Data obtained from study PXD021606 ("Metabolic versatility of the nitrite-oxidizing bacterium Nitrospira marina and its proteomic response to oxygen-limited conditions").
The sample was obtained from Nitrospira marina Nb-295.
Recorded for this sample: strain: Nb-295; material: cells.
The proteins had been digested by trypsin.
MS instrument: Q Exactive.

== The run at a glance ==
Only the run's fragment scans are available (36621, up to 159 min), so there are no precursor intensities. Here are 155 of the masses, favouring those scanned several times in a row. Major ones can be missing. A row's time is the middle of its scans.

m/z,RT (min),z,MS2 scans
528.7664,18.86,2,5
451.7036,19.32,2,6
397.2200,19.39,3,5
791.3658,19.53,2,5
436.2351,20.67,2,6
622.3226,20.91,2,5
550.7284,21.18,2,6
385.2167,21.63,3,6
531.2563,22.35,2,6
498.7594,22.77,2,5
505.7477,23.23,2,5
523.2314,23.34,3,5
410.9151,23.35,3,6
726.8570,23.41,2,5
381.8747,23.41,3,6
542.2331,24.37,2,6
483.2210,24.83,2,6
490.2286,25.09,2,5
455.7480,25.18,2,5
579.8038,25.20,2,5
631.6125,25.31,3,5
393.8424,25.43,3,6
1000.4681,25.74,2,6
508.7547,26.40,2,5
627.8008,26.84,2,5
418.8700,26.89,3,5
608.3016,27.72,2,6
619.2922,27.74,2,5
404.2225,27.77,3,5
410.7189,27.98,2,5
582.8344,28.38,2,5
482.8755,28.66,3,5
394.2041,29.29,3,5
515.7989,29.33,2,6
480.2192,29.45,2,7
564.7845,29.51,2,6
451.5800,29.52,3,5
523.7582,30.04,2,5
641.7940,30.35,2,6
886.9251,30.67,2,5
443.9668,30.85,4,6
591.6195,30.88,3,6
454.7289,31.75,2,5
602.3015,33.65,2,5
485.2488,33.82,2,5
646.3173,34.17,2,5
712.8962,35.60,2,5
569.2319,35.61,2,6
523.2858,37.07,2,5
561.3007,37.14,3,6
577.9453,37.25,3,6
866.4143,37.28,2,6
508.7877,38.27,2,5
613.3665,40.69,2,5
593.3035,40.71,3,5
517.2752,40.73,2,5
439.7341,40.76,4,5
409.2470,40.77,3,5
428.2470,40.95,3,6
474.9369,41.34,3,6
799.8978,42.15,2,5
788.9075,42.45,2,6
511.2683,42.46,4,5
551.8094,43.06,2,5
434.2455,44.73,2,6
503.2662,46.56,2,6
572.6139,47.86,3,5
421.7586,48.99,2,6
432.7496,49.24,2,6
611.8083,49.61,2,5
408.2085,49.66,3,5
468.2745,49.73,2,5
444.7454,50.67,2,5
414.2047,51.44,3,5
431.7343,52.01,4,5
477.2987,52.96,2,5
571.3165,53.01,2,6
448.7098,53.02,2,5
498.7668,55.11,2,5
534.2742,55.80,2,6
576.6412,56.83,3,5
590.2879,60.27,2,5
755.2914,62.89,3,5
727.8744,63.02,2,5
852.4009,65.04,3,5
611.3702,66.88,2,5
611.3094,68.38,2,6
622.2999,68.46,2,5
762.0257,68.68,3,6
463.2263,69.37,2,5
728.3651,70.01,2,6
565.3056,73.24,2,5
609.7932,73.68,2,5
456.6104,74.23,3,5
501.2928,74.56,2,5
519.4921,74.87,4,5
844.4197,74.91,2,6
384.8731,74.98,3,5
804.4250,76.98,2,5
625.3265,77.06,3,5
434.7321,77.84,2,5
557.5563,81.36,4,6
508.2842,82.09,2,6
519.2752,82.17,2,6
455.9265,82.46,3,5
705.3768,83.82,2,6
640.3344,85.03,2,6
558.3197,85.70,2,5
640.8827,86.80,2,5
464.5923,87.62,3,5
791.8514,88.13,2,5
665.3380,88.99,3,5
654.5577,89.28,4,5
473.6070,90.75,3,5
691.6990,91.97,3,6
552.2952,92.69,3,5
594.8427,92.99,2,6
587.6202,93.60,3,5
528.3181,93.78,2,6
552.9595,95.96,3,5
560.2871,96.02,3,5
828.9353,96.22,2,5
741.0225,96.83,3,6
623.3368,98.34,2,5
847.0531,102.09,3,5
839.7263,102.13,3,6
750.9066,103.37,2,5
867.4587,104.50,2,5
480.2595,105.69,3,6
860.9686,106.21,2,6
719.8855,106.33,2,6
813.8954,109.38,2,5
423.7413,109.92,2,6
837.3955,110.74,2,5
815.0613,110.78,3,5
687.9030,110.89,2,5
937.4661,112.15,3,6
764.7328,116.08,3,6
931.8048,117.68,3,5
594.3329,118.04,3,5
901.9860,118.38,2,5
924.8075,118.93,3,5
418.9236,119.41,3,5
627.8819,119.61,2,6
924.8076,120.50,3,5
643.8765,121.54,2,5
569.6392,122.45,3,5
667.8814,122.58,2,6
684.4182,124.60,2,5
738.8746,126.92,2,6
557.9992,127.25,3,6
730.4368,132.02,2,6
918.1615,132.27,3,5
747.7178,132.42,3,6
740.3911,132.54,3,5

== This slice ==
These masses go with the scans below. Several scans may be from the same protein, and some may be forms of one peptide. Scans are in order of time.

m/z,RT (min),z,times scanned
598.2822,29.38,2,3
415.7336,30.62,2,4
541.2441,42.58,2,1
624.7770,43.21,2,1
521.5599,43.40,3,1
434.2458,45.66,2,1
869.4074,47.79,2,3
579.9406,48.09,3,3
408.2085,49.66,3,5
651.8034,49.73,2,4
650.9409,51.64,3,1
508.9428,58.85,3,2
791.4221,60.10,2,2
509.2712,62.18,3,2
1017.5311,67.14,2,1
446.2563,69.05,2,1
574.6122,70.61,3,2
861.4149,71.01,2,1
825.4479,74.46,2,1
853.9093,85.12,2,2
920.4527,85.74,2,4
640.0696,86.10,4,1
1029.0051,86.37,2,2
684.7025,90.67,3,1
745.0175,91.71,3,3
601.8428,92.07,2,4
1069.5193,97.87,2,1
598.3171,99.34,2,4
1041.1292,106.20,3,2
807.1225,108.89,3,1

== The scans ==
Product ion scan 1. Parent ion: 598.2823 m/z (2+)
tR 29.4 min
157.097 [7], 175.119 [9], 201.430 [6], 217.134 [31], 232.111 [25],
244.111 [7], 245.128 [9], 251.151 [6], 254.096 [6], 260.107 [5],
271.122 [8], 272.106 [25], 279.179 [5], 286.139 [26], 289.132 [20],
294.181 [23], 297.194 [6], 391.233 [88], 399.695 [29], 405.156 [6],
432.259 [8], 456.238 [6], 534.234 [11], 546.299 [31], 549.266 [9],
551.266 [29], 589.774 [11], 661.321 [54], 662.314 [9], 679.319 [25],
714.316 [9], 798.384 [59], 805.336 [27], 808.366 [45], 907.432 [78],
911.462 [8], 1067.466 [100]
Peak identities: 294.181 (y2); 391.233 (y3); 551.266 (y4); 679.319 (y5); 808.366 (y6); 907.432 (y7); 1067.466 (y8); 534.234 (y8²⁺); 289.132 (b2); 805.336 (b6); 271.122 (b2-H2O); 272.106 (b2-NH3); 589.774 (precursor-NH3²⁺); 217.134 (internal PF-CO); 232.111 (internal C[Carbamidomethyl]V-CO); 245.128 (internal PF); 260.107 (internal C[Carbamidomethyl]V); 405.156 (internal C[Carbamidomethyl]PF)
Possible peptides:
#1 KC[Carbamidomethyl]VEQC[Carbamidomethyl]PFK: 99%
Protein: a variant or close relative of Nitrite oxidoreductase beta subunit (nxrB, U6BKS5, Nitrospira marina)

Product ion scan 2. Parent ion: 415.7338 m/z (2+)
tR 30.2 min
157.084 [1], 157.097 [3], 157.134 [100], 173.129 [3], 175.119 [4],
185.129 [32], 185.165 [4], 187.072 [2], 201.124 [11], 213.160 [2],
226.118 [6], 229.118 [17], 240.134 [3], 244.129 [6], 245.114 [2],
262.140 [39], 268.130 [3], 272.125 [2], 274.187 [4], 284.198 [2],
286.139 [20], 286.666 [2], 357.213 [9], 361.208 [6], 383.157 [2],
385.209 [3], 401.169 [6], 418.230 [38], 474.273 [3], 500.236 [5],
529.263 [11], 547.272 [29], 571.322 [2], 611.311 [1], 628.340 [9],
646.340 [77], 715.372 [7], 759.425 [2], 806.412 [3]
Peak identities: 262.140 (y2); 361.208 (y3); 418.230 (y4); 547.272 (y5); 646.340 (y6); 759.425 (y7); 185.129 (b2); 284.198 (b3); 244.129 (y2-H2O); 245.114 (y2-NH3); 529.263 (y5-H2O); 157.134 (a2); 157.097 (internal GV); 185.165 (internal IV-CO); 187.072 (internal EG); 201.124 (internal VE-CO); 213.160 (internal IV); 229.118 (internal VE); 268.130 (internal VEG-H2O); 272.125 (internal GVD); 286.139 (internal VEG); 385.209 (internal VEGV); 401.169 (internal EGVD)
Possible peptides:
#1 AIVEGVDK: 95%
Protein: Nitrite oxidoreductase beta subunit (nxrB, U6BKS5, Nitrospira marina)

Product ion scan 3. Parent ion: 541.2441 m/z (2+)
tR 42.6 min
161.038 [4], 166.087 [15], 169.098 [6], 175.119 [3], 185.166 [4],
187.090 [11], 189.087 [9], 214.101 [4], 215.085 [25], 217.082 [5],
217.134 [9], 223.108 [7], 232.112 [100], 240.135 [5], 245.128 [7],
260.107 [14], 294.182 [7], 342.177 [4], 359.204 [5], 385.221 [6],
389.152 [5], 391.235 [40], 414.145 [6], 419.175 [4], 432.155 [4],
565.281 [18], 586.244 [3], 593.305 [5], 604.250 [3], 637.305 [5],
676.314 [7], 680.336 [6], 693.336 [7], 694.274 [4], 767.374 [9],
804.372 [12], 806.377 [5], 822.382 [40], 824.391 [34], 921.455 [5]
Peak identities: 294.182 (y2); 391.235 (y3); 565.281 (y4); 693.336 (y5); 822.382 (y6); 921.455 (y7); 260.107 (b2); 389.152 (b3); 676.314 (y5-NH3); 804.372 (y6-H2O); 232.112 (a2); 217.134 (internal PF-CO); 245.128 (internal PF); 414.145 (internal EQC[Propionamide]-H2O); 419.175 (internal C[Propionamide]PF); 432.155 (internal EQC[Propionamide])
Possible peptides:
#1 C[Carbamidomethyl]VEQC[Propionamide]PFK: 90%
Protein: a variant or close relative of Nitrite oxidoreductase beta subunit (nxrB, U6BKS5, Nitrospira marina)

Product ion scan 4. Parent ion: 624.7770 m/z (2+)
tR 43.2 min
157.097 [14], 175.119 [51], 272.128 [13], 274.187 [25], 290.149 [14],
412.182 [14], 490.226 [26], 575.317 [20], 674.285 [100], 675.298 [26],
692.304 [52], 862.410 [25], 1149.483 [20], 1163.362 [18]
Peak identities: 175.119 (y1); 290.149 (y2); 692.304 (y5); 862.410 (y7); 1149.483 (y10); 157.097 (b2); 272.128 (b3); 674.285 (y5-H2O)
Possible peptides:
#1 VGDDGLWSEDR: 99%
Protein: Nitrite oxidoreductase beta subunit (nxrB, U6BKS5, Nitrospira marina)

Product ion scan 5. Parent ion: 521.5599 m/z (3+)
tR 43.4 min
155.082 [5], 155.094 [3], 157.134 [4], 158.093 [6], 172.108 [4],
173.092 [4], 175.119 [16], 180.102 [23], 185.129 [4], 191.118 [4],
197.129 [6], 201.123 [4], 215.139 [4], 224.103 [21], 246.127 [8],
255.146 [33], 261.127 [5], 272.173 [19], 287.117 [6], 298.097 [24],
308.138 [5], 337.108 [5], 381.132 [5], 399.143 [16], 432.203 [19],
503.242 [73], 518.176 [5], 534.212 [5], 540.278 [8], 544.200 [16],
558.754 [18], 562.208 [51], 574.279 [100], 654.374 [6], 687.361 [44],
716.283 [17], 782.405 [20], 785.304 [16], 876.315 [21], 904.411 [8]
Peak identities: 175.119 (y1); 272.173 (y2); 432.203 (y3); 503.242 (y4); 574.279 (y5); 687.361 (y6); 904.411 (y8); 298.097 (b2); 399.143 (b3); 562.208 (b4); 716.283 (b6); 876.315 (b7); 158.093 (y1-NH3); 255.146 (y2-NH3); 381.132 (b3-H2O); 544.200 (b4-H2O); 534.212 (a4); 155.082 (internal PG); 157.134 (internal LA-CO); 185.129 (internal LA)
Possible peptides:
#1 HC[Carbamidomethyl]TYPGC[Carbamidomethyl]LAAC[Carbamidomethyl]PR: 99%
Protein: Nitrite oxidoreductase beta subunit (nxrB, U6BKS5, Nitrospira marina)

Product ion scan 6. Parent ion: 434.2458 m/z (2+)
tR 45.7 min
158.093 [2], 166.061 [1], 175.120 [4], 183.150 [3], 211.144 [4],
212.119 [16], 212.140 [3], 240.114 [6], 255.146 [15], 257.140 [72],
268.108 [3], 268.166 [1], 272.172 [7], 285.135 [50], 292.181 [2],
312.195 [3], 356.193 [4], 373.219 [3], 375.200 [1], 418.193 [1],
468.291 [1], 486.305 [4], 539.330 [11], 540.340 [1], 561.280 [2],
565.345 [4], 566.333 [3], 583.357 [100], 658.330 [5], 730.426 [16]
Peak identities: 175.120 (y1); 272.172 (y2); 373.219 (y3); 486.305 (y4); 583.357 (y5); 292.181 (y5²⁺); 730.426 (y6); 285.135 (b2); 158.093 (y1-NH3); 255.146 (y2-NH3); 356.193 (y3-NH3); 468.291 (y4-H2O); 565.345 (y5-H2O); 566.333 (y5-NH3); 257.140 (a2); 183.150 (internal PL-CO); 211.144 (internal PL); 312.195 (internal PLT)
Possible peptides:
#1 HFPLTPR: 99%
Protein: S-adenosylmethionine synthase (metK, A0ABM8QGP4, Nitrospira defluvii)

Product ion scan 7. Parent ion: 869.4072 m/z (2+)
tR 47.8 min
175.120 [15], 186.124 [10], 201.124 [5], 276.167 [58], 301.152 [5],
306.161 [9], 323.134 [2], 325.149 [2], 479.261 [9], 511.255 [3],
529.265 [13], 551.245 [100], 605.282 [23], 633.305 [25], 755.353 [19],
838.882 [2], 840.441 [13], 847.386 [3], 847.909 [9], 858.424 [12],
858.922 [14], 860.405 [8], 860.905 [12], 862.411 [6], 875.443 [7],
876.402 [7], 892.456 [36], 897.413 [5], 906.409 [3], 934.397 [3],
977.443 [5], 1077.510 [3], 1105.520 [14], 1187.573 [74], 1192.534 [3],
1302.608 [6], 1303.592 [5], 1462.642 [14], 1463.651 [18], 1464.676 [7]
Peak identities: 175.120 (y1); 276.167 (y2); 633.305 (y5); 876.402 (y8); 977.443 (y9); 1187.573 (y11); 755.353 (y14²⁺); 551.245 (b5); 1105.520 (b11); 1462.642 (b14); 201.124 (a2); 860.405 (precursor-H2O²⁺); 860.905 (precursor-NH3²⁺); 186.124 (internal GK); 323.134 (internal GKD[Cation:Na]); 1463.651 (b14 isotope)
Possible peptides:
#1 VEGKDPLTGGEPMETR and a sodium ion in place of a proton (+21.982 Da), position not fixed by the fragments: 40%
Protein: Nitrite oxidoreductase beta subunit (nxrB, U6BKS5, Nitrospira marina), if the peptide is right

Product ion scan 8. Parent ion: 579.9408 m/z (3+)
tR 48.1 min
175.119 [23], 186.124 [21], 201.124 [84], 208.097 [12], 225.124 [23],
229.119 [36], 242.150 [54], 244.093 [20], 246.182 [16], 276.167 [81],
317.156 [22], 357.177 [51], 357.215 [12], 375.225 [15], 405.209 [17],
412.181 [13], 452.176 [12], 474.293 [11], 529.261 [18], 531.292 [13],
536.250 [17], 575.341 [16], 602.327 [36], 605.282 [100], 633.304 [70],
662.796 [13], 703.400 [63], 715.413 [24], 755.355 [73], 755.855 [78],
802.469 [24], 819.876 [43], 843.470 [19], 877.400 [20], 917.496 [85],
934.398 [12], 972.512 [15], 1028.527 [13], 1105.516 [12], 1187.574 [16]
Peak identities: 175.119 (y1); 276.167 (y2); 405.209 (y3); 536.250 (y4); 633.304 (y5); 317.156 (y5²⁺); 1187.574 (y11); 662.796 (y12²⁺); 755.355 (y14²⁺); 819.876 (y15²⁺); 229.119 (b2); 1105.516 (b11); 201.124 (a2); 244.093 (internal GGE); 452.176 (internal EGKD[Cation:Na]); 755.855 (y14²⁺ isotope)
Possible peptides:
#1 VEGKDPLTGGEPMETR + a sodium ion in place of a proton (+21.982 Da) (site open): 90%
Protein: Nitrite oxidoreductase beta subunit (nxrB, U6BKS5, Nitrospira marina)

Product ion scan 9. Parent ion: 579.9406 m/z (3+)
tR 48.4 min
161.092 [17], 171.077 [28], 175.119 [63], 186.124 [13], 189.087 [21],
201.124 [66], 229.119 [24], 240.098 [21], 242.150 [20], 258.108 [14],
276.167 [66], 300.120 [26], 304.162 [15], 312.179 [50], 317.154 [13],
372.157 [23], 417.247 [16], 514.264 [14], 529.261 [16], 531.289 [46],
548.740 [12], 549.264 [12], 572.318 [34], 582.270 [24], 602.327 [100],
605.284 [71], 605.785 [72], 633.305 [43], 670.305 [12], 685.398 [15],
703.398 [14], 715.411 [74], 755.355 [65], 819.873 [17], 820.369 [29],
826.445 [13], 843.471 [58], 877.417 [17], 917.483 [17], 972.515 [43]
Peak identities: 175.119 (y1); 276.167 (y2); 633.305 (y5); 317.154 (y5²⁺); 605.284 (y11²⁺); 755.355 (y14²⁺); 819.873 (y15²⁺); 229.119 (b2); 529.261 (b5); 201.124 (a2); 605.785 (y11²⁺ isotope); 820.369 (y15²⁺ isotope)
Possible peptides:
#1 VEGKDPLTGGEPMETR, carrying a sodium ion in place of a proton (+21.982 Da) at an undetermined site: 40%
Protein: Nitrite oxidoreductase beta subunit (nxrB, U6BKS5, Nitrospira marina), if the peptide is right

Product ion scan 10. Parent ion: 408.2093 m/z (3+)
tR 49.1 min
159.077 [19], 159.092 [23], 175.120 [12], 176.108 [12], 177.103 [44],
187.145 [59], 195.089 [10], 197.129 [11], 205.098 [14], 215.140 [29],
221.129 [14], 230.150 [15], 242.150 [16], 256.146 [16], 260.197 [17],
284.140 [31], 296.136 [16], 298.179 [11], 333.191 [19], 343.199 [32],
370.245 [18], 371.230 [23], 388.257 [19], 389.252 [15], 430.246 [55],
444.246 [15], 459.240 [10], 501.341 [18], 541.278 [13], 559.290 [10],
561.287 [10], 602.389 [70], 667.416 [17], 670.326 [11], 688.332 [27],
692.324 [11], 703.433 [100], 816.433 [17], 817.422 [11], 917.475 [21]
Peak identities: 333.191 (y2); 430.246 (y3); 559.290 (y4); 688.332 (y5); 816.433 (y6); 917.475 (y7); 459.240 (y7²⁺); 561.287 (y9²⁺); 159.077 (b2); 541.278 (y4-H2O); 670.326 (y5-H2O); 159.092 (Imm-W)
Possible peptides:
#1 TGFTKEEPWK: 99%
Protein: Nitrite oxidoreductase beta subunit (nxrB, U6BKS5, Nitrospira marina)

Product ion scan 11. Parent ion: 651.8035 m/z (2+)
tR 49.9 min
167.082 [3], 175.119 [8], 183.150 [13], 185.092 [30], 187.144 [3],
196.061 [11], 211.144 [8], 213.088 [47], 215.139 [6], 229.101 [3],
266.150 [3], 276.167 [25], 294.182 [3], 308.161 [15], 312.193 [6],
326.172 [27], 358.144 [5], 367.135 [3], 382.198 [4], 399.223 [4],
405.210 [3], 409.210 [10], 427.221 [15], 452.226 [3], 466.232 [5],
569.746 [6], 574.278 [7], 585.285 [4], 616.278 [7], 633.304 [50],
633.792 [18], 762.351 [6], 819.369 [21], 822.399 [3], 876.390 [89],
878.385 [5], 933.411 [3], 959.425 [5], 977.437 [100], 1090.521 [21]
Against scan 8, this peptide measures about 435.21 Da lighter. Shared peaks include scan 8's y1, y2, y3 and y5.
Peak identities: 175.119 (y1); 276.167 (y2); 405.210 (y3); 633.304 (y5); 762.351 (y6); 819.369 (y7); 876.390 (y8); 977.437 (y9); 1090.521 (y10); 213.088 (b2); 326.172 (b3); 427.221 (b4); 616.278 (y5-NH3); 959.425 (y9-H2O); 585.285 (y11-H2O²⁺); 308.161 (b3-H2O); 409.210 (b4-H2O); 466.232 (b5-H2O); 185.092 (a2); 399.223 (a4); 183.150 (internal PL-CO); 187.144 (internal LT-CO); 211.144 (internal PL); 215.139 (internal LT); 229.101 (internal PM); 294.182 (internal PLT-H2O); 312.193 (internal PLT); 358.144 (internal EPM)
Possible peptides:
#1 DPLTGGEPMETR: 99%
Protein: Nitrite oxidoreductase beta subunit (nxrB, U6BKS5, Nitrospira marina)

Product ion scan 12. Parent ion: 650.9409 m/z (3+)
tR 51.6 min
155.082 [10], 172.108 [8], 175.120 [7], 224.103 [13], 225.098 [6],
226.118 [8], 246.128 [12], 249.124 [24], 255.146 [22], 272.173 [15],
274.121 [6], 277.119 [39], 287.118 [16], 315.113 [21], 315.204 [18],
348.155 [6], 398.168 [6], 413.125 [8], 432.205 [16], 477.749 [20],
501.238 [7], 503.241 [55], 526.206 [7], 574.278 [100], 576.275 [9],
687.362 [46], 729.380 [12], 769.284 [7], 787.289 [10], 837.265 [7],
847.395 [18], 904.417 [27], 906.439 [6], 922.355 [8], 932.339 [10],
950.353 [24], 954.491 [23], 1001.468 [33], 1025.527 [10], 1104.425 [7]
Relative to scan 5, this peptide measures about 388.14 Da heavier. Recurring here: scan 5's y1, y2, y3, y4, y5, y6 and y8. Moved by the same mass: that scan's b3 to 787.289 (b6 here), b4 to 950.353 (b7 here), b6 to 1104.425 (b9 here).
Peak identities: 175.120 (y1); 272.173 (y2); 432.205 (y3); 503.241 (y4); 574.278 (y5); 687.362 (y6); 847.395 (y7); 904.417 (y8); 1001.468 (y9); 501.238 (y9²⁺); 274.121 (b2); 526.206 (b4); 787.289 (b6); 950.353 (b7); 1104.425 (b9); 255.146 (y2-NH3); 769.284 (b6-H2O); 932.339 (b7-H2O); 246.128 (a2); 922.355 (a7); 155.082 (internal PG); 315.113 (internal PGC[Carbamidomethyl]); 413.125 (internal C[Carbamidomethyl]N[Deamidated]H)
Possible peptides:
#1 IC[Carbamidomethyl]N[Deamidated]HC[Carbamidomethyl]TYPGC[Carbamidomethyl]LAAC[Carbamidomethyl]PR: 95%
Protein: Nitrite oxidoreductase beta subunit (nxrB, U6BKS5, Nitrospira marina)

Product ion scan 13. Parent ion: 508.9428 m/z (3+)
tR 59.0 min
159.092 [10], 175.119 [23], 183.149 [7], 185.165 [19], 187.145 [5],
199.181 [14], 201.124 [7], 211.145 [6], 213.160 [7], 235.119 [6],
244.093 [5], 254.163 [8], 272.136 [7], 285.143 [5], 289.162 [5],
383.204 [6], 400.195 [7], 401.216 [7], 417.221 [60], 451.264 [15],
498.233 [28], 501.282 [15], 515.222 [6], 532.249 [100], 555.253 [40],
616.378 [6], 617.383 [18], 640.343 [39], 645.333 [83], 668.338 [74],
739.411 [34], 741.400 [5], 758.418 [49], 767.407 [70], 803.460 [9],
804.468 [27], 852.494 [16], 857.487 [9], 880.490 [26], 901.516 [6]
Peak identities: 175.119 (y1); 289.162 (y2); 417.221 (y3); 532.249 (y4); 645.333 (y5); 758.418 (y6); 857.487 (y7); 254.163 (b2); 383.204 (b3); 498.233 (b4); 555.253 (b5); 668.338 (b6); 767.407 (b7); 880.490 (b8); 272.136 (y2-NH3); 400.195 (y3-NH3); 515.222 (y4-NH3); 640.343 (a6); 739.411 (a7); 852.494 (a8); 185.165 (internal IV-CO); 213.160 (internal IV); 244.093 (internal DQ)
Possible peptides:
#1 RPEDGIVLIDQNR: 99%
Protein: Nitrite oxidoreductase beta subunit (nxrB, U6BKS5, Nitrospira marina)

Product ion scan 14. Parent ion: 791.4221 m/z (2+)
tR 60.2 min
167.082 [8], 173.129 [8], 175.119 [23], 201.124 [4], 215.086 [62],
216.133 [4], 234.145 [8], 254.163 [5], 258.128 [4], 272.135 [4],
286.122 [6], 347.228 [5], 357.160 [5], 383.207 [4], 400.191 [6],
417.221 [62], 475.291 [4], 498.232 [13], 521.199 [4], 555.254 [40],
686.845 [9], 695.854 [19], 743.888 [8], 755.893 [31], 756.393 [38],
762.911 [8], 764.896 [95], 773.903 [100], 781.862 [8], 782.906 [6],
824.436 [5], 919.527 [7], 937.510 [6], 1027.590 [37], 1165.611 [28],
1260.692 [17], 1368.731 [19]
Peak identities: 175.119 (y1); 417.221 (y3); 1027.590 (y9); 254.163 (b2); 383.207 (b3); 555.254 (b4); 824.436 (b7); 937.510 (b8); 1165.611 (b10); 272.135 (y2-NH3); 400.191 (y3-NH3); 695.854 (b12-NH3²⁺); 782.906 (precursor-NH3²⁺)
Possible peptides:
#1 RPED[Carbamidomethyl]GIVLIDQNR: 45%
#2 [Carbamidomethyl]-RPEDGIVLIDQNR: 15%
#3 RPE[Carbamidomethyl]DGIVLIDQNR: 10%
Protein: Nitrite oxidoreductase beta subunit (nxrB, U6BKS5, Nitrospira marina), if the peptide is right

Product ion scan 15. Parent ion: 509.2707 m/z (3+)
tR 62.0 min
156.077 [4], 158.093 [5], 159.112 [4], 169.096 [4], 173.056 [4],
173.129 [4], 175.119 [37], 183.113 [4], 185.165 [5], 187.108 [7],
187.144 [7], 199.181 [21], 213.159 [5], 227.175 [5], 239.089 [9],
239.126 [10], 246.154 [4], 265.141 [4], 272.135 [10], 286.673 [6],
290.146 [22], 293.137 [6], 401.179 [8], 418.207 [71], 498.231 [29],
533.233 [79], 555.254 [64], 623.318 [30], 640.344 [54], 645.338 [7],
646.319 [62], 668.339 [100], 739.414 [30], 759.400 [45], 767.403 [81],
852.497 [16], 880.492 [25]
Relative to scan 13, this peptide measures about 0.98 Da heavier. Shared peaks include scan 13's b4, b5, b6, b7, b8 and y1. Shifted by that mass: that scan's y2 to 290.146, y3 to 418.207, y4 to 533.233, y5 to 646.319, y6 to 759.400.
Peak identities: 175.119 (y1); 290.146 (y2); 418.207 (y3); 533.233 (y4); 646.319 (y5); 759.400 (y6); 498.231 (b4); 555.254 (b5); 668.339 (b6); 767.403 (b7); 880.492 (b8); 158.093 (y1-NH3); 272.135 (y2-H2O); 401.179 (y3-NH3); 640.344 (a6); 739.414 (a7); 852.497 (a8); 173.056 (internal DG); 185.165 (internal IV-CO); 199.181 (internal LI-CO); 213.159 (internal IV); 227.175 (internal LI)
Possible peptides:
#1 RPEDGIVLIDQN[Deamidated]R: 95%
Protein: Nitrite oxidoreductase beta subunit (nxrB, U6BKS5, Nitrospira marina)

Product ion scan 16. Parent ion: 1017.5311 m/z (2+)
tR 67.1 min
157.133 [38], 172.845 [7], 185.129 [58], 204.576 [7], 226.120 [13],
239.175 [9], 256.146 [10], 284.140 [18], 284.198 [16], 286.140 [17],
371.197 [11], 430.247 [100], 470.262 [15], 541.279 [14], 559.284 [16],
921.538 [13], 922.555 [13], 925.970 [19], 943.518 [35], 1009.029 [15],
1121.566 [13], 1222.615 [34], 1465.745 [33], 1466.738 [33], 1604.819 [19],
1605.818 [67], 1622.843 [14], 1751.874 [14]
Relative to scan 2, this peptide measures about 1203.59 Da heavier. The peaks in common include that scan's b2 and b3. Moved by the same mass: that scan's y2 to 1465.745 (y12 here).
Peak identities: 430.247 (y3); 559.284 (y4); 1121.566 (y9); 1222.615 (y10); 1465.745 (y12); 185.129 (b2); 284.198 (b3); 470.262 (b5); 1604.819 (b15); 541.279 (y4-H2O); 157.133 (a2); 1009.029 (precursor-NH3²⁺); 256.146 (internal PW-CO); 284.140 (internal PW); 286.140 (internal VEG); 1466.738 (y12 isotope)
Possible peptides:
#1 AIVEGVDKTGFTKEEPWK: 90%
Protein: Nitrite oxidoreductase beta subunit (nxrB, U6BKS5, Nitrospira marina)

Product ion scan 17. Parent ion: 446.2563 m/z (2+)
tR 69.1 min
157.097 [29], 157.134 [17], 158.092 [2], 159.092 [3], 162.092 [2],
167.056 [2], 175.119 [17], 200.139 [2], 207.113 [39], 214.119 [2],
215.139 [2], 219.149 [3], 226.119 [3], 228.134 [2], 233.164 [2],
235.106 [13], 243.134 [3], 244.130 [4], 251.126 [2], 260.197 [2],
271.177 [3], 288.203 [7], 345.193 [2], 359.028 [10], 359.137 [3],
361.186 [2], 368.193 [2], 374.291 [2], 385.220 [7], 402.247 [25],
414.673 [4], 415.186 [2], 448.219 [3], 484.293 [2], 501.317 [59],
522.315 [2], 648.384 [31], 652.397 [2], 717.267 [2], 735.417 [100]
Peak identities: 175.119 (y1); 288.203 (y2); 402.247 (y3); 501.317 (y4); 648.384 (y5); 735.417 (y6); 157.097 (b2); 244.130 (b3); 158.092 (y1-NH3); 271.177 (y2-NH3); 385.220 (y3-NH3); 484.293 (y4-NH3); 226.119 (b3-H2O); 200.139 (internal NL-CO); 207.113 (internal SF-CO); 214.119 (internal VN); 228.134 (internal NL); 235.106 (internal SF); 361.186 (internal FVN); 448.219 (internal SFVN)
Possible peptides:
#1 GVSFVNLR: 99%
Protein: Imidazole glycerol phosphate synthase subunit HisF (hisF, A0A0K2G8I8, Nitrospira moscoviensis)

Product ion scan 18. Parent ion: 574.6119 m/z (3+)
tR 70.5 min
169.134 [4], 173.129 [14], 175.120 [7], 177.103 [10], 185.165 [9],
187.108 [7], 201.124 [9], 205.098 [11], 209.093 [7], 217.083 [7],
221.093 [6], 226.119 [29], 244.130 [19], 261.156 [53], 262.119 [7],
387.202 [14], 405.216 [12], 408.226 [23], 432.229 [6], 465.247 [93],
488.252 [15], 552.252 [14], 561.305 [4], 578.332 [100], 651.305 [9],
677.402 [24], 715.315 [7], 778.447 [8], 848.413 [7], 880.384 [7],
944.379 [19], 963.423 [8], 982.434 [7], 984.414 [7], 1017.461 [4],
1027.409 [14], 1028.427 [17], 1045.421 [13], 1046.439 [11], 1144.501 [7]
Peak identities: 261.156 (y2); 408.226 (y3); 465.247 (y4); 578.332 (y5); 677.402 (y6); 778.447 (y7); 405.216 (b3); 552.252 (b4); 715.315 (b5); 944.379 (b7); 1144.501 (b9); 244.130 (y2-NH3); 561.305 (y5-NH3); 387.202 (b3-H2O); 488.252 (b4-CH4SO); 880.384 (b7-CH4SO); 173.129 (internal TV-CO); 177.103 (internal GF-CO); 201.124 (internal TV); 205.098 (internal GF); 217.083 (internal DT); 262.119 (internal FN); 432.229 (internal LGFN)
Possible peptides:
#1 KFEM[Oxidation]YNDTVLGFNK: 99%
Protein: Nitrite oxidoreductase beta subunit (nxrB, U6BKS5, Nitrospira marina)

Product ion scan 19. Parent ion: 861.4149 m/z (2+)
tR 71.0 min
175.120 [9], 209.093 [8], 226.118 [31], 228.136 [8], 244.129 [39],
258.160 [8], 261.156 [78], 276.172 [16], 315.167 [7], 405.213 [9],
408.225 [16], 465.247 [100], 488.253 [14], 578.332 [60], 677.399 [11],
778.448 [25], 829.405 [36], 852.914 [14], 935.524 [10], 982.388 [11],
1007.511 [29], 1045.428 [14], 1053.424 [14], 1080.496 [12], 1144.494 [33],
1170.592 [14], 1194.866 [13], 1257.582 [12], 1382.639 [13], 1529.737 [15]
The same neutral mass as scan 18, at another charge. Recurring here: scan 18's b3, b9, y2, y3, y4, y5, y6 and y7.
Peak identities: 261.156 (y2); 408.225 (y3); 465.247 (y4); 578.332 (y5); 677.399 (y6); 778.448 (y7); 1007.511 (y9); 1170.592 (y10); 276.172 (b2); 405.213 (b3); 1045.428 (b8); 1144.494 (b9); 1257.582 (b10); 244.129 (y2-NH3); 1529.737 (y13-CH4SO); 258.160 (b2-H2O); 488.253 (b4-CH4SO); 1080.496 (b9-CH4SO)
Possible peptides:
#1 KFEM[Oxidation]YNDTVLGFNK: 99%
Protein: Nitrite oxidoreductase beta subunit (nxrB, U6BKS5, Nitrospira marina)

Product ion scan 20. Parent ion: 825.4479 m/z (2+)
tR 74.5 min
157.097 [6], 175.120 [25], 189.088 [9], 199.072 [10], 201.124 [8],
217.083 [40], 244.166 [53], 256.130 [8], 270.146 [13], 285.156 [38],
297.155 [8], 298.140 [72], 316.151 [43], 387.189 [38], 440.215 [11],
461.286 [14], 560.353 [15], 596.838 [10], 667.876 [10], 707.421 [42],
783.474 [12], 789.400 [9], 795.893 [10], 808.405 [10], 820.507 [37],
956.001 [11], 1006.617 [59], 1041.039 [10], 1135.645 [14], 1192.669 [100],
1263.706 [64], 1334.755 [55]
Peak identities: no ion series assigned
Possible peptides: none found

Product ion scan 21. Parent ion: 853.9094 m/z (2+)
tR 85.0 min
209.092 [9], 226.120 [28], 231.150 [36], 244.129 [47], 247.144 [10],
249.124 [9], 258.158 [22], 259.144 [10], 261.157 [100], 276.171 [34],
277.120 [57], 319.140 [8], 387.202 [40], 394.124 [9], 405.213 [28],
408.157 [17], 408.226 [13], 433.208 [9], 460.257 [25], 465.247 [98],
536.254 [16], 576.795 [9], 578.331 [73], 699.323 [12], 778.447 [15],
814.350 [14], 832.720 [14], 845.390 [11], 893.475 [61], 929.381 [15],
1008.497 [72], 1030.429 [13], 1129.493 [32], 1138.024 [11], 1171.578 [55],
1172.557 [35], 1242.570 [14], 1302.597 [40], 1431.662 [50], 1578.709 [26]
Compared with scan 18, this peptide measures about 15.01 Da lighter. Shared peaks include that scan's b3, y2, y3, y4, y5 and y7. Moved by the same mass: scan 18's b7 to 929.381, b9 to 1129.493.
Peak identities: 261.157 (y2); 408.226 (y3); 465.247 (y4); 578.331 (y5); 778.447 (y7); 893.475 (y8); 1008.497 (y9); 1171.578 (y10); 1302.597 (y11); 1431.662 (y12); 1578.709 (y13); 276.171 (b2); 405.213 (b3); 536.254 (b4); 699.323 (b5); 814.350 (b6); 929.381 (b7); 1030.429 (b8); 1129.493 (b9); 1242.570 (b10); 244.129 (y2-NH3); 258.158 (b2-H2O); 259.144 (b2-NH3); 387.202 (b3-H2O); 845.390 (precursor-NH3²⁺); 249.124 (internal FE-CO); 277.120 (internal FE); 319.140 (internal GFN); 394.124 (internal YN[Deamidated]D); 408.157 (internal FEM)
Possible peptides:
#1 KFEMYN[Deamidated]DTVLGFNK: 99%
Protein: Nitrite oxidoreductase beta subunit (nxrB, U6BKS5, Nitrospira marina)

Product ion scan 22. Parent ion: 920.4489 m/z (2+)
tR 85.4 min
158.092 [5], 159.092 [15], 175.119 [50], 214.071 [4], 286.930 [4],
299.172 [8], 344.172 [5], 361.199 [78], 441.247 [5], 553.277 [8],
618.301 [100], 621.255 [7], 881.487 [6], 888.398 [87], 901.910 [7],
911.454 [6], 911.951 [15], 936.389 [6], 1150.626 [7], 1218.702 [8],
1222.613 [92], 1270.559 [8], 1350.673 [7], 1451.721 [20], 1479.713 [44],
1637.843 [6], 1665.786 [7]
Peak identities: no ion series assigned
Possible peptides: none found

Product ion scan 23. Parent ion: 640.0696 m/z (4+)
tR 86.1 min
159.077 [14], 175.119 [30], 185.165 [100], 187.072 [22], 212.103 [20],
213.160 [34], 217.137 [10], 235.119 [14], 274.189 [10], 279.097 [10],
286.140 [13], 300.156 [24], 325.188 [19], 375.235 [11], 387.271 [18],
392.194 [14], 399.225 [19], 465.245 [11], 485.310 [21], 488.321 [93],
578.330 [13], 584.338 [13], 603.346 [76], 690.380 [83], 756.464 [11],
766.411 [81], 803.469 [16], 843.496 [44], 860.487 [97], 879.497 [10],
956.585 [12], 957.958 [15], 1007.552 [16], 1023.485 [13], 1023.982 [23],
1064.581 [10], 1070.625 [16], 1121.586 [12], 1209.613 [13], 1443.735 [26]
Peak identities: 175.119 (y1); 274.189 (y2); 387.271 (y3); 488.321 (y4); 603.346 (y5); 766.411 (y6); 879.497 (y7); 1209.613 (y11); 1443.735 (y13); 957.958 (y17²⁺); 1023.485 (y18²⁺); 213.160 (b2); 399.225 (b4); 185.165 (a2); 159.077 (internal SA); 187.072 (internal GE); 235.119 (internal HP); 279.097 (internal YD); 286.140 (internal VGE); 300.156 (internal GEI); 1023.982 (y18²⁺ isotope)
Possible peptides:
#1 IVGEIMGNYHPHGDSAIYDTLVR: 99%
Protein: DNA gyrase subunit A (gyrA, A0A0K2G694, Nitrospira moscoviensis)

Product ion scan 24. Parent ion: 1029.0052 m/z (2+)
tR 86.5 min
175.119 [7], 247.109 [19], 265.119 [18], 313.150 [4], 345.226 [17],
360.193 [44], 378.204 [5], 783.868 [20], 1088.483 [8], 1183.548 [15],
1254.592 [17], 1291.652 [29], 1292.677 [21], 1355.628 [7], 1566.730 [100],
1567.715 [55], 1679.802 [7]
Peak identities: 175.119 (y1); 345.226 (y3); 1183.548 (y10); 1566.730 (y14); 783.868 (y14²⁺); 1679.802 (y15); 265.119 (b2); 378.204 (b3); 1254.592 (b11); 1355.628 (b12); 247.109 (b2-H2O); 360.193 (b3-H2O); 313.150 (internal PNT)
Possible peptides:
#1 YTILPNTAGC[Carbamidomethyl]YTVED[Methyl]AVR: 20%
#2 YTILPNTAGC[Carbamidomethyl]YTVE[Methyl]DAVR: 15%
Protein: Thiazole synthase (thiG, A0A0K2GH65, Nitrospira moscoviensis), if the peptide is right

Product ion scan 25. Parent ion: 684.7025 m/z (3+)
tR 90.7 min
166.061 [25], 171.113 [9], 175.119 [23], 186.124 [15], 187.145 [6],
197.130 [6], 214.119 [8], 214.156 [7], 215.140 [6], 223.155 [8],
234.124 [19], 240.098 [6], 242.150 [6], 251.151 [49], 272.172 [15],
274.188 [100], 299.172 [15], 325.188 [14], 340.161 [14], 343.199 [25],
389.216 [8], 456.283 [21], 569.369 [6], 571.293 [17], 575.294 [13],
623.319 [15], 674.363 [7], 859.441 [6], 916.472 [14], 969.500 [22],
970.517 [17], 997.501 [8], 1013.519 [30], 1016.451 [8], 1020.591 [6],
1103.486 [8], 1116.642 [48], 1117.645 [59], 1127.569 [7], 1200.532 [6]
Peak identities: 175.119 (y1); 274.188 (y2); 389.216 (y3); 575.294 (y4); 674.363 (y5); 859.441 (y7); 916.472 (y8); 1013.519 (y9); 1127.569 (y10); 215.140 (b2); 343.199 (b3); 456.283 (b4); 569.369 (b5); 197.130 (b2-H2O); 325.188 (b3-H2O); 187.145 (a2); 186.124 (internal VN-CO); 214.119 (internal VN); 214.156 (internal QL-CO); 242.150 (internal QL); 340.161 (internal PGGQ)
Possible peptides:
#1 ITQLIEQVNPGGQVWN[Deamidated]VR: 99%
Protein: Nitrite oxidoreductase beta subunit (nxrB, U6BKS5, Nitrospira marina)

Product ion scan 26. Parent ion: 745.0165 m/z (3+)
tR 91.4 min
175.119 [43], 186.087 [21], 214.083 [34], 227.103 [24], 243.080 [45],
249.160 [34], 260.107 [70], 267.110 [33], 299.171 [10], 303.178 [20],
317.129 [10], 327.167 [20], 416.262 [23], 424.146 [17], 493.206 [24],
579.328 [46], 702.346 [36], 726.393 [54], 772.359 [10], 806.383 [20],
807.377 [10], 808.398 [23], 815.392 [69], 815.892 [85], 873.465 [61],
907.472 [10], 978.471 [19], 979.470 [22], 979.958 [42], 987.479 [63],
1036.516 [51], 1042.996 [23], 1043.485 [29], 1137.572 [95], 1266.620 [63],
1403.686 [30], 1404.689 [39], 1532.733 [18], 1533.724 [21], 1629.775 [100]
Peak identities: 175.119 (y1); 303.178 (y2); 416.262 (y3); 579.328 (y4); 726.393 (y5); 873.465 (y6); 1036.516 (y7); 1137.572 (y8); 1266.620 (y9); 1403.686 (y10); 702.346 (y10²⁺); 1532.733 (y11); 1629.775 (y12); 815.392 (y12²⁺); 987.479 (y16²⁺); 260.107 (b2); 317.129 (b3); 806.383 (y12-H2O²⁺); 978.471 (y16-H2O²⁺); 1042.996 (y17-NH3²⁺); 243.080 (b2-NH3); 186.087 (internal QG); 227.103 (internal PE); 267.110 (internal EH); 493.206 (internal PEHE); 815.892 (y12²⁺ isotope); 1404.689 (y10 isotope); 1533.724 (y11 isotope)
Possible peptides:
#1 MQGSSLPEHETYFFYLQR: 99%
Protein: Nitrite oxidoreductase beta subunit (nxrB, U6BKS5, Nitrospira marina)

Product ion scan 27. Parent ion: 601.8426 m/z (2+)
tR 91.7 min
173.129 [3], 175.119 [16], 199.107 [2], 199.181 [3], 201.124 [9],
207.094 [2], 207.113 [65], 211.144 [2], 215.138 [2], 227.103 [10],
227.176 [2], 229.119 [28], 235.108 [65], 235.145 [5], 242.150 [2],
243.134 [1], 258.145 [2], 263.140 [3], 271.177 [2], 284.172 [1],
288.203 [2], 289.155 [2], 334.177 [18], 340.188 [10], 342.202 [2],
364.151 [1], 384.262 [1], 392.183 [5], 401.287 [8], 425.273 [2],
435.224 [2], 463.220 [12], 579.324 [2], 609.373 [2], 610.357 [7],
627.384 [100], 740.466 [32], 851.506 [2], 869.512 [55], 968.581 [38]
Peak identities: no ion series assigned
Possible peptides: unassigned

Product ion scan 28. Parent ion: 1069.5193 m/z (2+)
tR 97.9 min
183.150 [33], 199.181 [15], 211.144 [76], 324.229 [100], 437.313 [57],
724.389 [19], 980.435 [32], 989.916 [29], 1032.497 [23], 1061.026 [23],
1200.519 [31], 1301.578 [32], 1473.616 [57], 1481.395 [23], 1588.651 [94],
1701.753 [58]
Peak identities: 980.435 (y8); 1200.519 (y10); 1301.578 (y11); 1473.616 (y13); 1588.651 (y14); 1701.753 (y15); 211.144 (b2); 324.229 (b3); 437.313 (b4); 183.150 (a2); 1061.026 (precursor-NH3²⁺)
Possible peptides:
#1 IPILLDGDTGYGNFNNMQR: 90%
Protein: phosphoenolpyruvate mutase (NIDE2903, D8PH66, Nitrospira defluvii)

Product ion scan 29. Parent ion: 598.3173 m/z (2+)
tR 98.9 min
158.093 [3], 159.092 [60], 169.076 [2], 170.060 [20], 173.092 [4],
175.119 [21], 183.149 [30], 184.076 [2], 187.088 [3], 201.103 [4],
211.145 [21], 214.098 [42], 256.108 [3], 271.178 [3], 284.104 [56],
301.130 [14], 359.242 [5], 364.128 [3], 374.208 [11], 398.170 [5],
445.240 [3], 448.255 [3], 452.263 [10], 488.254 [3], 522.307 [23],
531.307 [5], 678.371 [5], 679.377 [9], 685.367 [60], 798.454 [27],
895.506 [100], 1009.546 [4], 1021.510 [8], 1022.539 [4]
Peak identities: 175.119 (y1); 359.242 (y3); 522.307 (y4); 685.367 (y5); 798.454 (y6); 895.506 (y7); 448.255 (y7²⁺); 1009.546 (y8); 301.130 (b2); 1021.510 (b8); 158.093 (y1-NH3); 271.178 (y2-NH3); 284.104 (b2-NH3); 183.149 (internal PL-CO); 211.145 (internal PL); 374.208 (internal PLY); 398.170 (internal YYA); 488.254 (internal NPLY); 159.092 (Imm-W)
Possible peptides:
#1 WNPLYYAIR: 99%
Protein: a variant or close relative of Nitrite oxidoreductase beta subunit (nxrB, U6BKS5, Nitrospira marina)

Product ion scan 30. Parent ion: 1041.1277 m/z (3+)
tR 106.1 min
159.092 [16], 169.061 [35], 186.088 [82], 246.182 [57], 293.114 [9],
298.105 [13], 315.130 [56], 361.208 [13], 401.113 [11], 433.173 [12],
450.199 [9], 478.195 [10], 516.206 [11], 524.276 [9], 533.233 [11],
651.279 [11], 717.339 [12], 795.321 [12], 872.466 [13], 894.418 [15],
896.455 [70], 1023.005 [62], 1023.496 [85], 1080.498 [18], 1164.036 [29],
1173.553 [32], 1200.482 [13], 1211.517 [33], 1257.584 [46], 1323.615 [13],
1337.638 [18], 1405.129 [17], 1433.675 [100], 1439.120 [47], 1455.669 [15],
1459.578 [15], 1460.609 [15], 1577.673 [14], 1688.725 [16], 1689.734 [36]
Peak identities: 246.182 (y2); 361.208 (y3); 524.276 (y4); 896.455 (y7); 1173.553 (y10); 1433.675 (y12); 717.339 (y12²⁺); 1164.036 (y19²⁺); 186.088 (b2); 315.130 (b3); 478.195 (b4); 795.321 (b6); 1459.578 (b11); 1688.725 (b13); 169.061 (b2-NH3); 298.105 (b3-NH3); 450.199 (a4); 293.114 (internal EY); 651.279 (internal PQFYD); 159.092 (Imm-W)
Possible peptides:
#1 GQEYMWWNNVETKPYGGYPQFYDVK plus a sodium ion in place of a proton (+21.982 Da), site not determined: 40%
Protein: Nitrite oxidoreductase beta subunit (nxrB, U6BKS5, Nitrospira marina), if the peptide is right

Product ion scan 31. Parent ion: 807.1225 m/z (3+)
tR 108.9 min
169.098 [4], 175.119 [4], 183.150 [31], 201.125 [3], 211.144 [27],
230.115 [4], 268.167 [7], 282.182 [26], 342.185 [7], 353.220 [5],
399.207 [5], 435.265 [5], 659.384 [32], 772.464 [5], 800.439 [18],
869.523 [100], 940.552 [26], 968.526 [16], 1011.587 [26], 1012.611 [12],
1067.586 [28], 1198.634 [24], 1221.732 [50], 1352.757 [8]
Peak identities: 175.119 (y1); 659.384 (y7); 772.464 (y8); 869.523 (y9); 435.265 (y9²⁺); 940.552 (y10); 1011.587 (y11); 1221.732 (y13); 1352.757 (y14); 800.439 (b7); 968.526 (b9); 1067.586 (b10); 1198.634 (b11); 169.098 (internal PA); 183.150 (internal PL-CO); 211.144 (internal PL); 268.167 (internal PAV); 282.182 (internal PLA); 342.185 (internal MPL); 353.220 (internal PLAA); 399.207 (internal PAVM)
Possible peptides:
#1 KLVD[Methyl]IGC[Carbamidomethyl]PAVMPLAAPIGSGLGIR: 30%
#2 K[Methyl]LVDIGC[Carbamidomethyl]PAVMPLAAPIGSGLGIR: 10%
Protein: Thiazole synthase (thiG, A0A0K2GH65, Nitrospira moscoviensis), if the peptide is right

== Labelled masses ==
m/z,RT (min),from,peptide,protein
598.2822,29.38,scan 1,KC[Carbamidomethyl]VEQC[Carbamidomethyl]PFK,a variant or close relative of nxrB
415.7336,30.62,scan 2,AIVEGVDK,nxrB
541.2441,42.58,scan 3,C[Carbamidomethyl]VEQC[Propionamide]PFK,a variant or close relative of nxrB
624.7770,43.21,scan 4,VGDDGLWSEDR,nxrB
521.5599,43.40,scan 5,HC[Carbamidomethyl]TYPGC[Carbamidomethyl]LAAC[Carbamidomethyl]PR,nxrB
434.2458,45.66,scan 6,HFPLTPR,metK
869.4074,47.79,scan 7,"VEGKDPLTGGEPMETR plus a sodium ion in place of a proton (+21.982 Da), site not determined (only a guess)","nxrB, if the peptide is right"
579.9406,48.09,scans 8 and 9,VEGKDPLTGGEPMETR with a sodium ion in place of a proton (+21.982 Da) (unlocalised),nxrB
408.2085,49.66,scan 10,TGFTKEEPWK,nxrB
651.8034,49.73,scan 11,DPLTGGEPMETR,nxrB
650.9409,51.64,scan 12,IC[Carbamidomethyl]N[Deamidated]HC[Carbamidomethyl]TYPGC[Carbamidomethyl]LAAC[Carbamidomethyl]PR,nxrB
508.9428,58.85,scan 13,RPEDGIVLIDQNR,nxrB
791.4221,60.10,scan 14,RPED[Carbamidomethyl]GIVLIDQNR (only a guess),"nxrB, if the peptide is right"
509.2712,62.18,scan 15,RPEDGIVLIDQN[Deamidated]R,nxrB
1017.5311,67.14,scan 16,AIVEGVDKTGFTKEEPWK,nxrB
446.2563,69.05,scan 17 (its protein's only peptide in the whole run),GVSFVNLR,hisF (rests on one peptide)
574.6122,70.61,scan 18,KFEM[Oxidation]YNDTVLGFNK,nxrB
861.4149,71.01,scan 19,KFEM[Oxidation]YNDTVLGFNK,nxrB
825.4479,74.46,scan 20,unassigned,-
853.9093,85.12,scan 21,KFEMYN[Deamidated]DTVLGFNK,nxrB
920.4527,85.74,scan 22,unassigned,-
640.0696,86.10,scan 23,IVGEIMGNYHPHGDSAIYDTLVR,gyrA
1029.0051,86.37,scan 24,YTILPNTAGC[Carbamidomethyl]YTVED[Methyl]AVR (only a guess),"thiG, if the peptide is right"
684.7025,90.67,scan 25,ITQLIEQVNPGGQVWN[Deamidated]VR,nxrB
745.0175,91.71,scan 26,MQGSSLPEHETYFFYLQR,nxrB
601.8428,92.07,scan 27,unassigned,-
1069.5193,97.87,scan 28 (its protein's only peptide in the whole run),IPILLDGDTGYGNFNNMQR,phosphoenolpyruvate mutase (D8PH66) (rests on one peptide)
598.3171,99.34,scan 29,WNPLYYAIR,a variant or close relative of nxrB
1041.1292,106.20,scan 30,GQEYMWWNNVETKPYGGYPQFYDVK with a sodium ion in place of a proton (+21.982 Da) (unlocalised) (only a guess),"nxrB, if the peptide is right"
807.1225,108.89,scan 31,KLVD[Methyl]IGC[Carbamidomethyl]PAVMPLAAPIGSGLGIR (only a guess),"thiG, if the peptide is right"

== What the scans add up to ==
- Scans 1, 2, 3, 4, 5, 8, 10, 11, 12, 13, 15, 16, 18, 19, 21, 25, 26 and 29: 15 peptides of Nitrite oxidoreductase beta subunit (nxrB, U6BKS5, Nitrospira marina) or of its close relatives. Scans 7, 9, 14 and 30 may belong here too.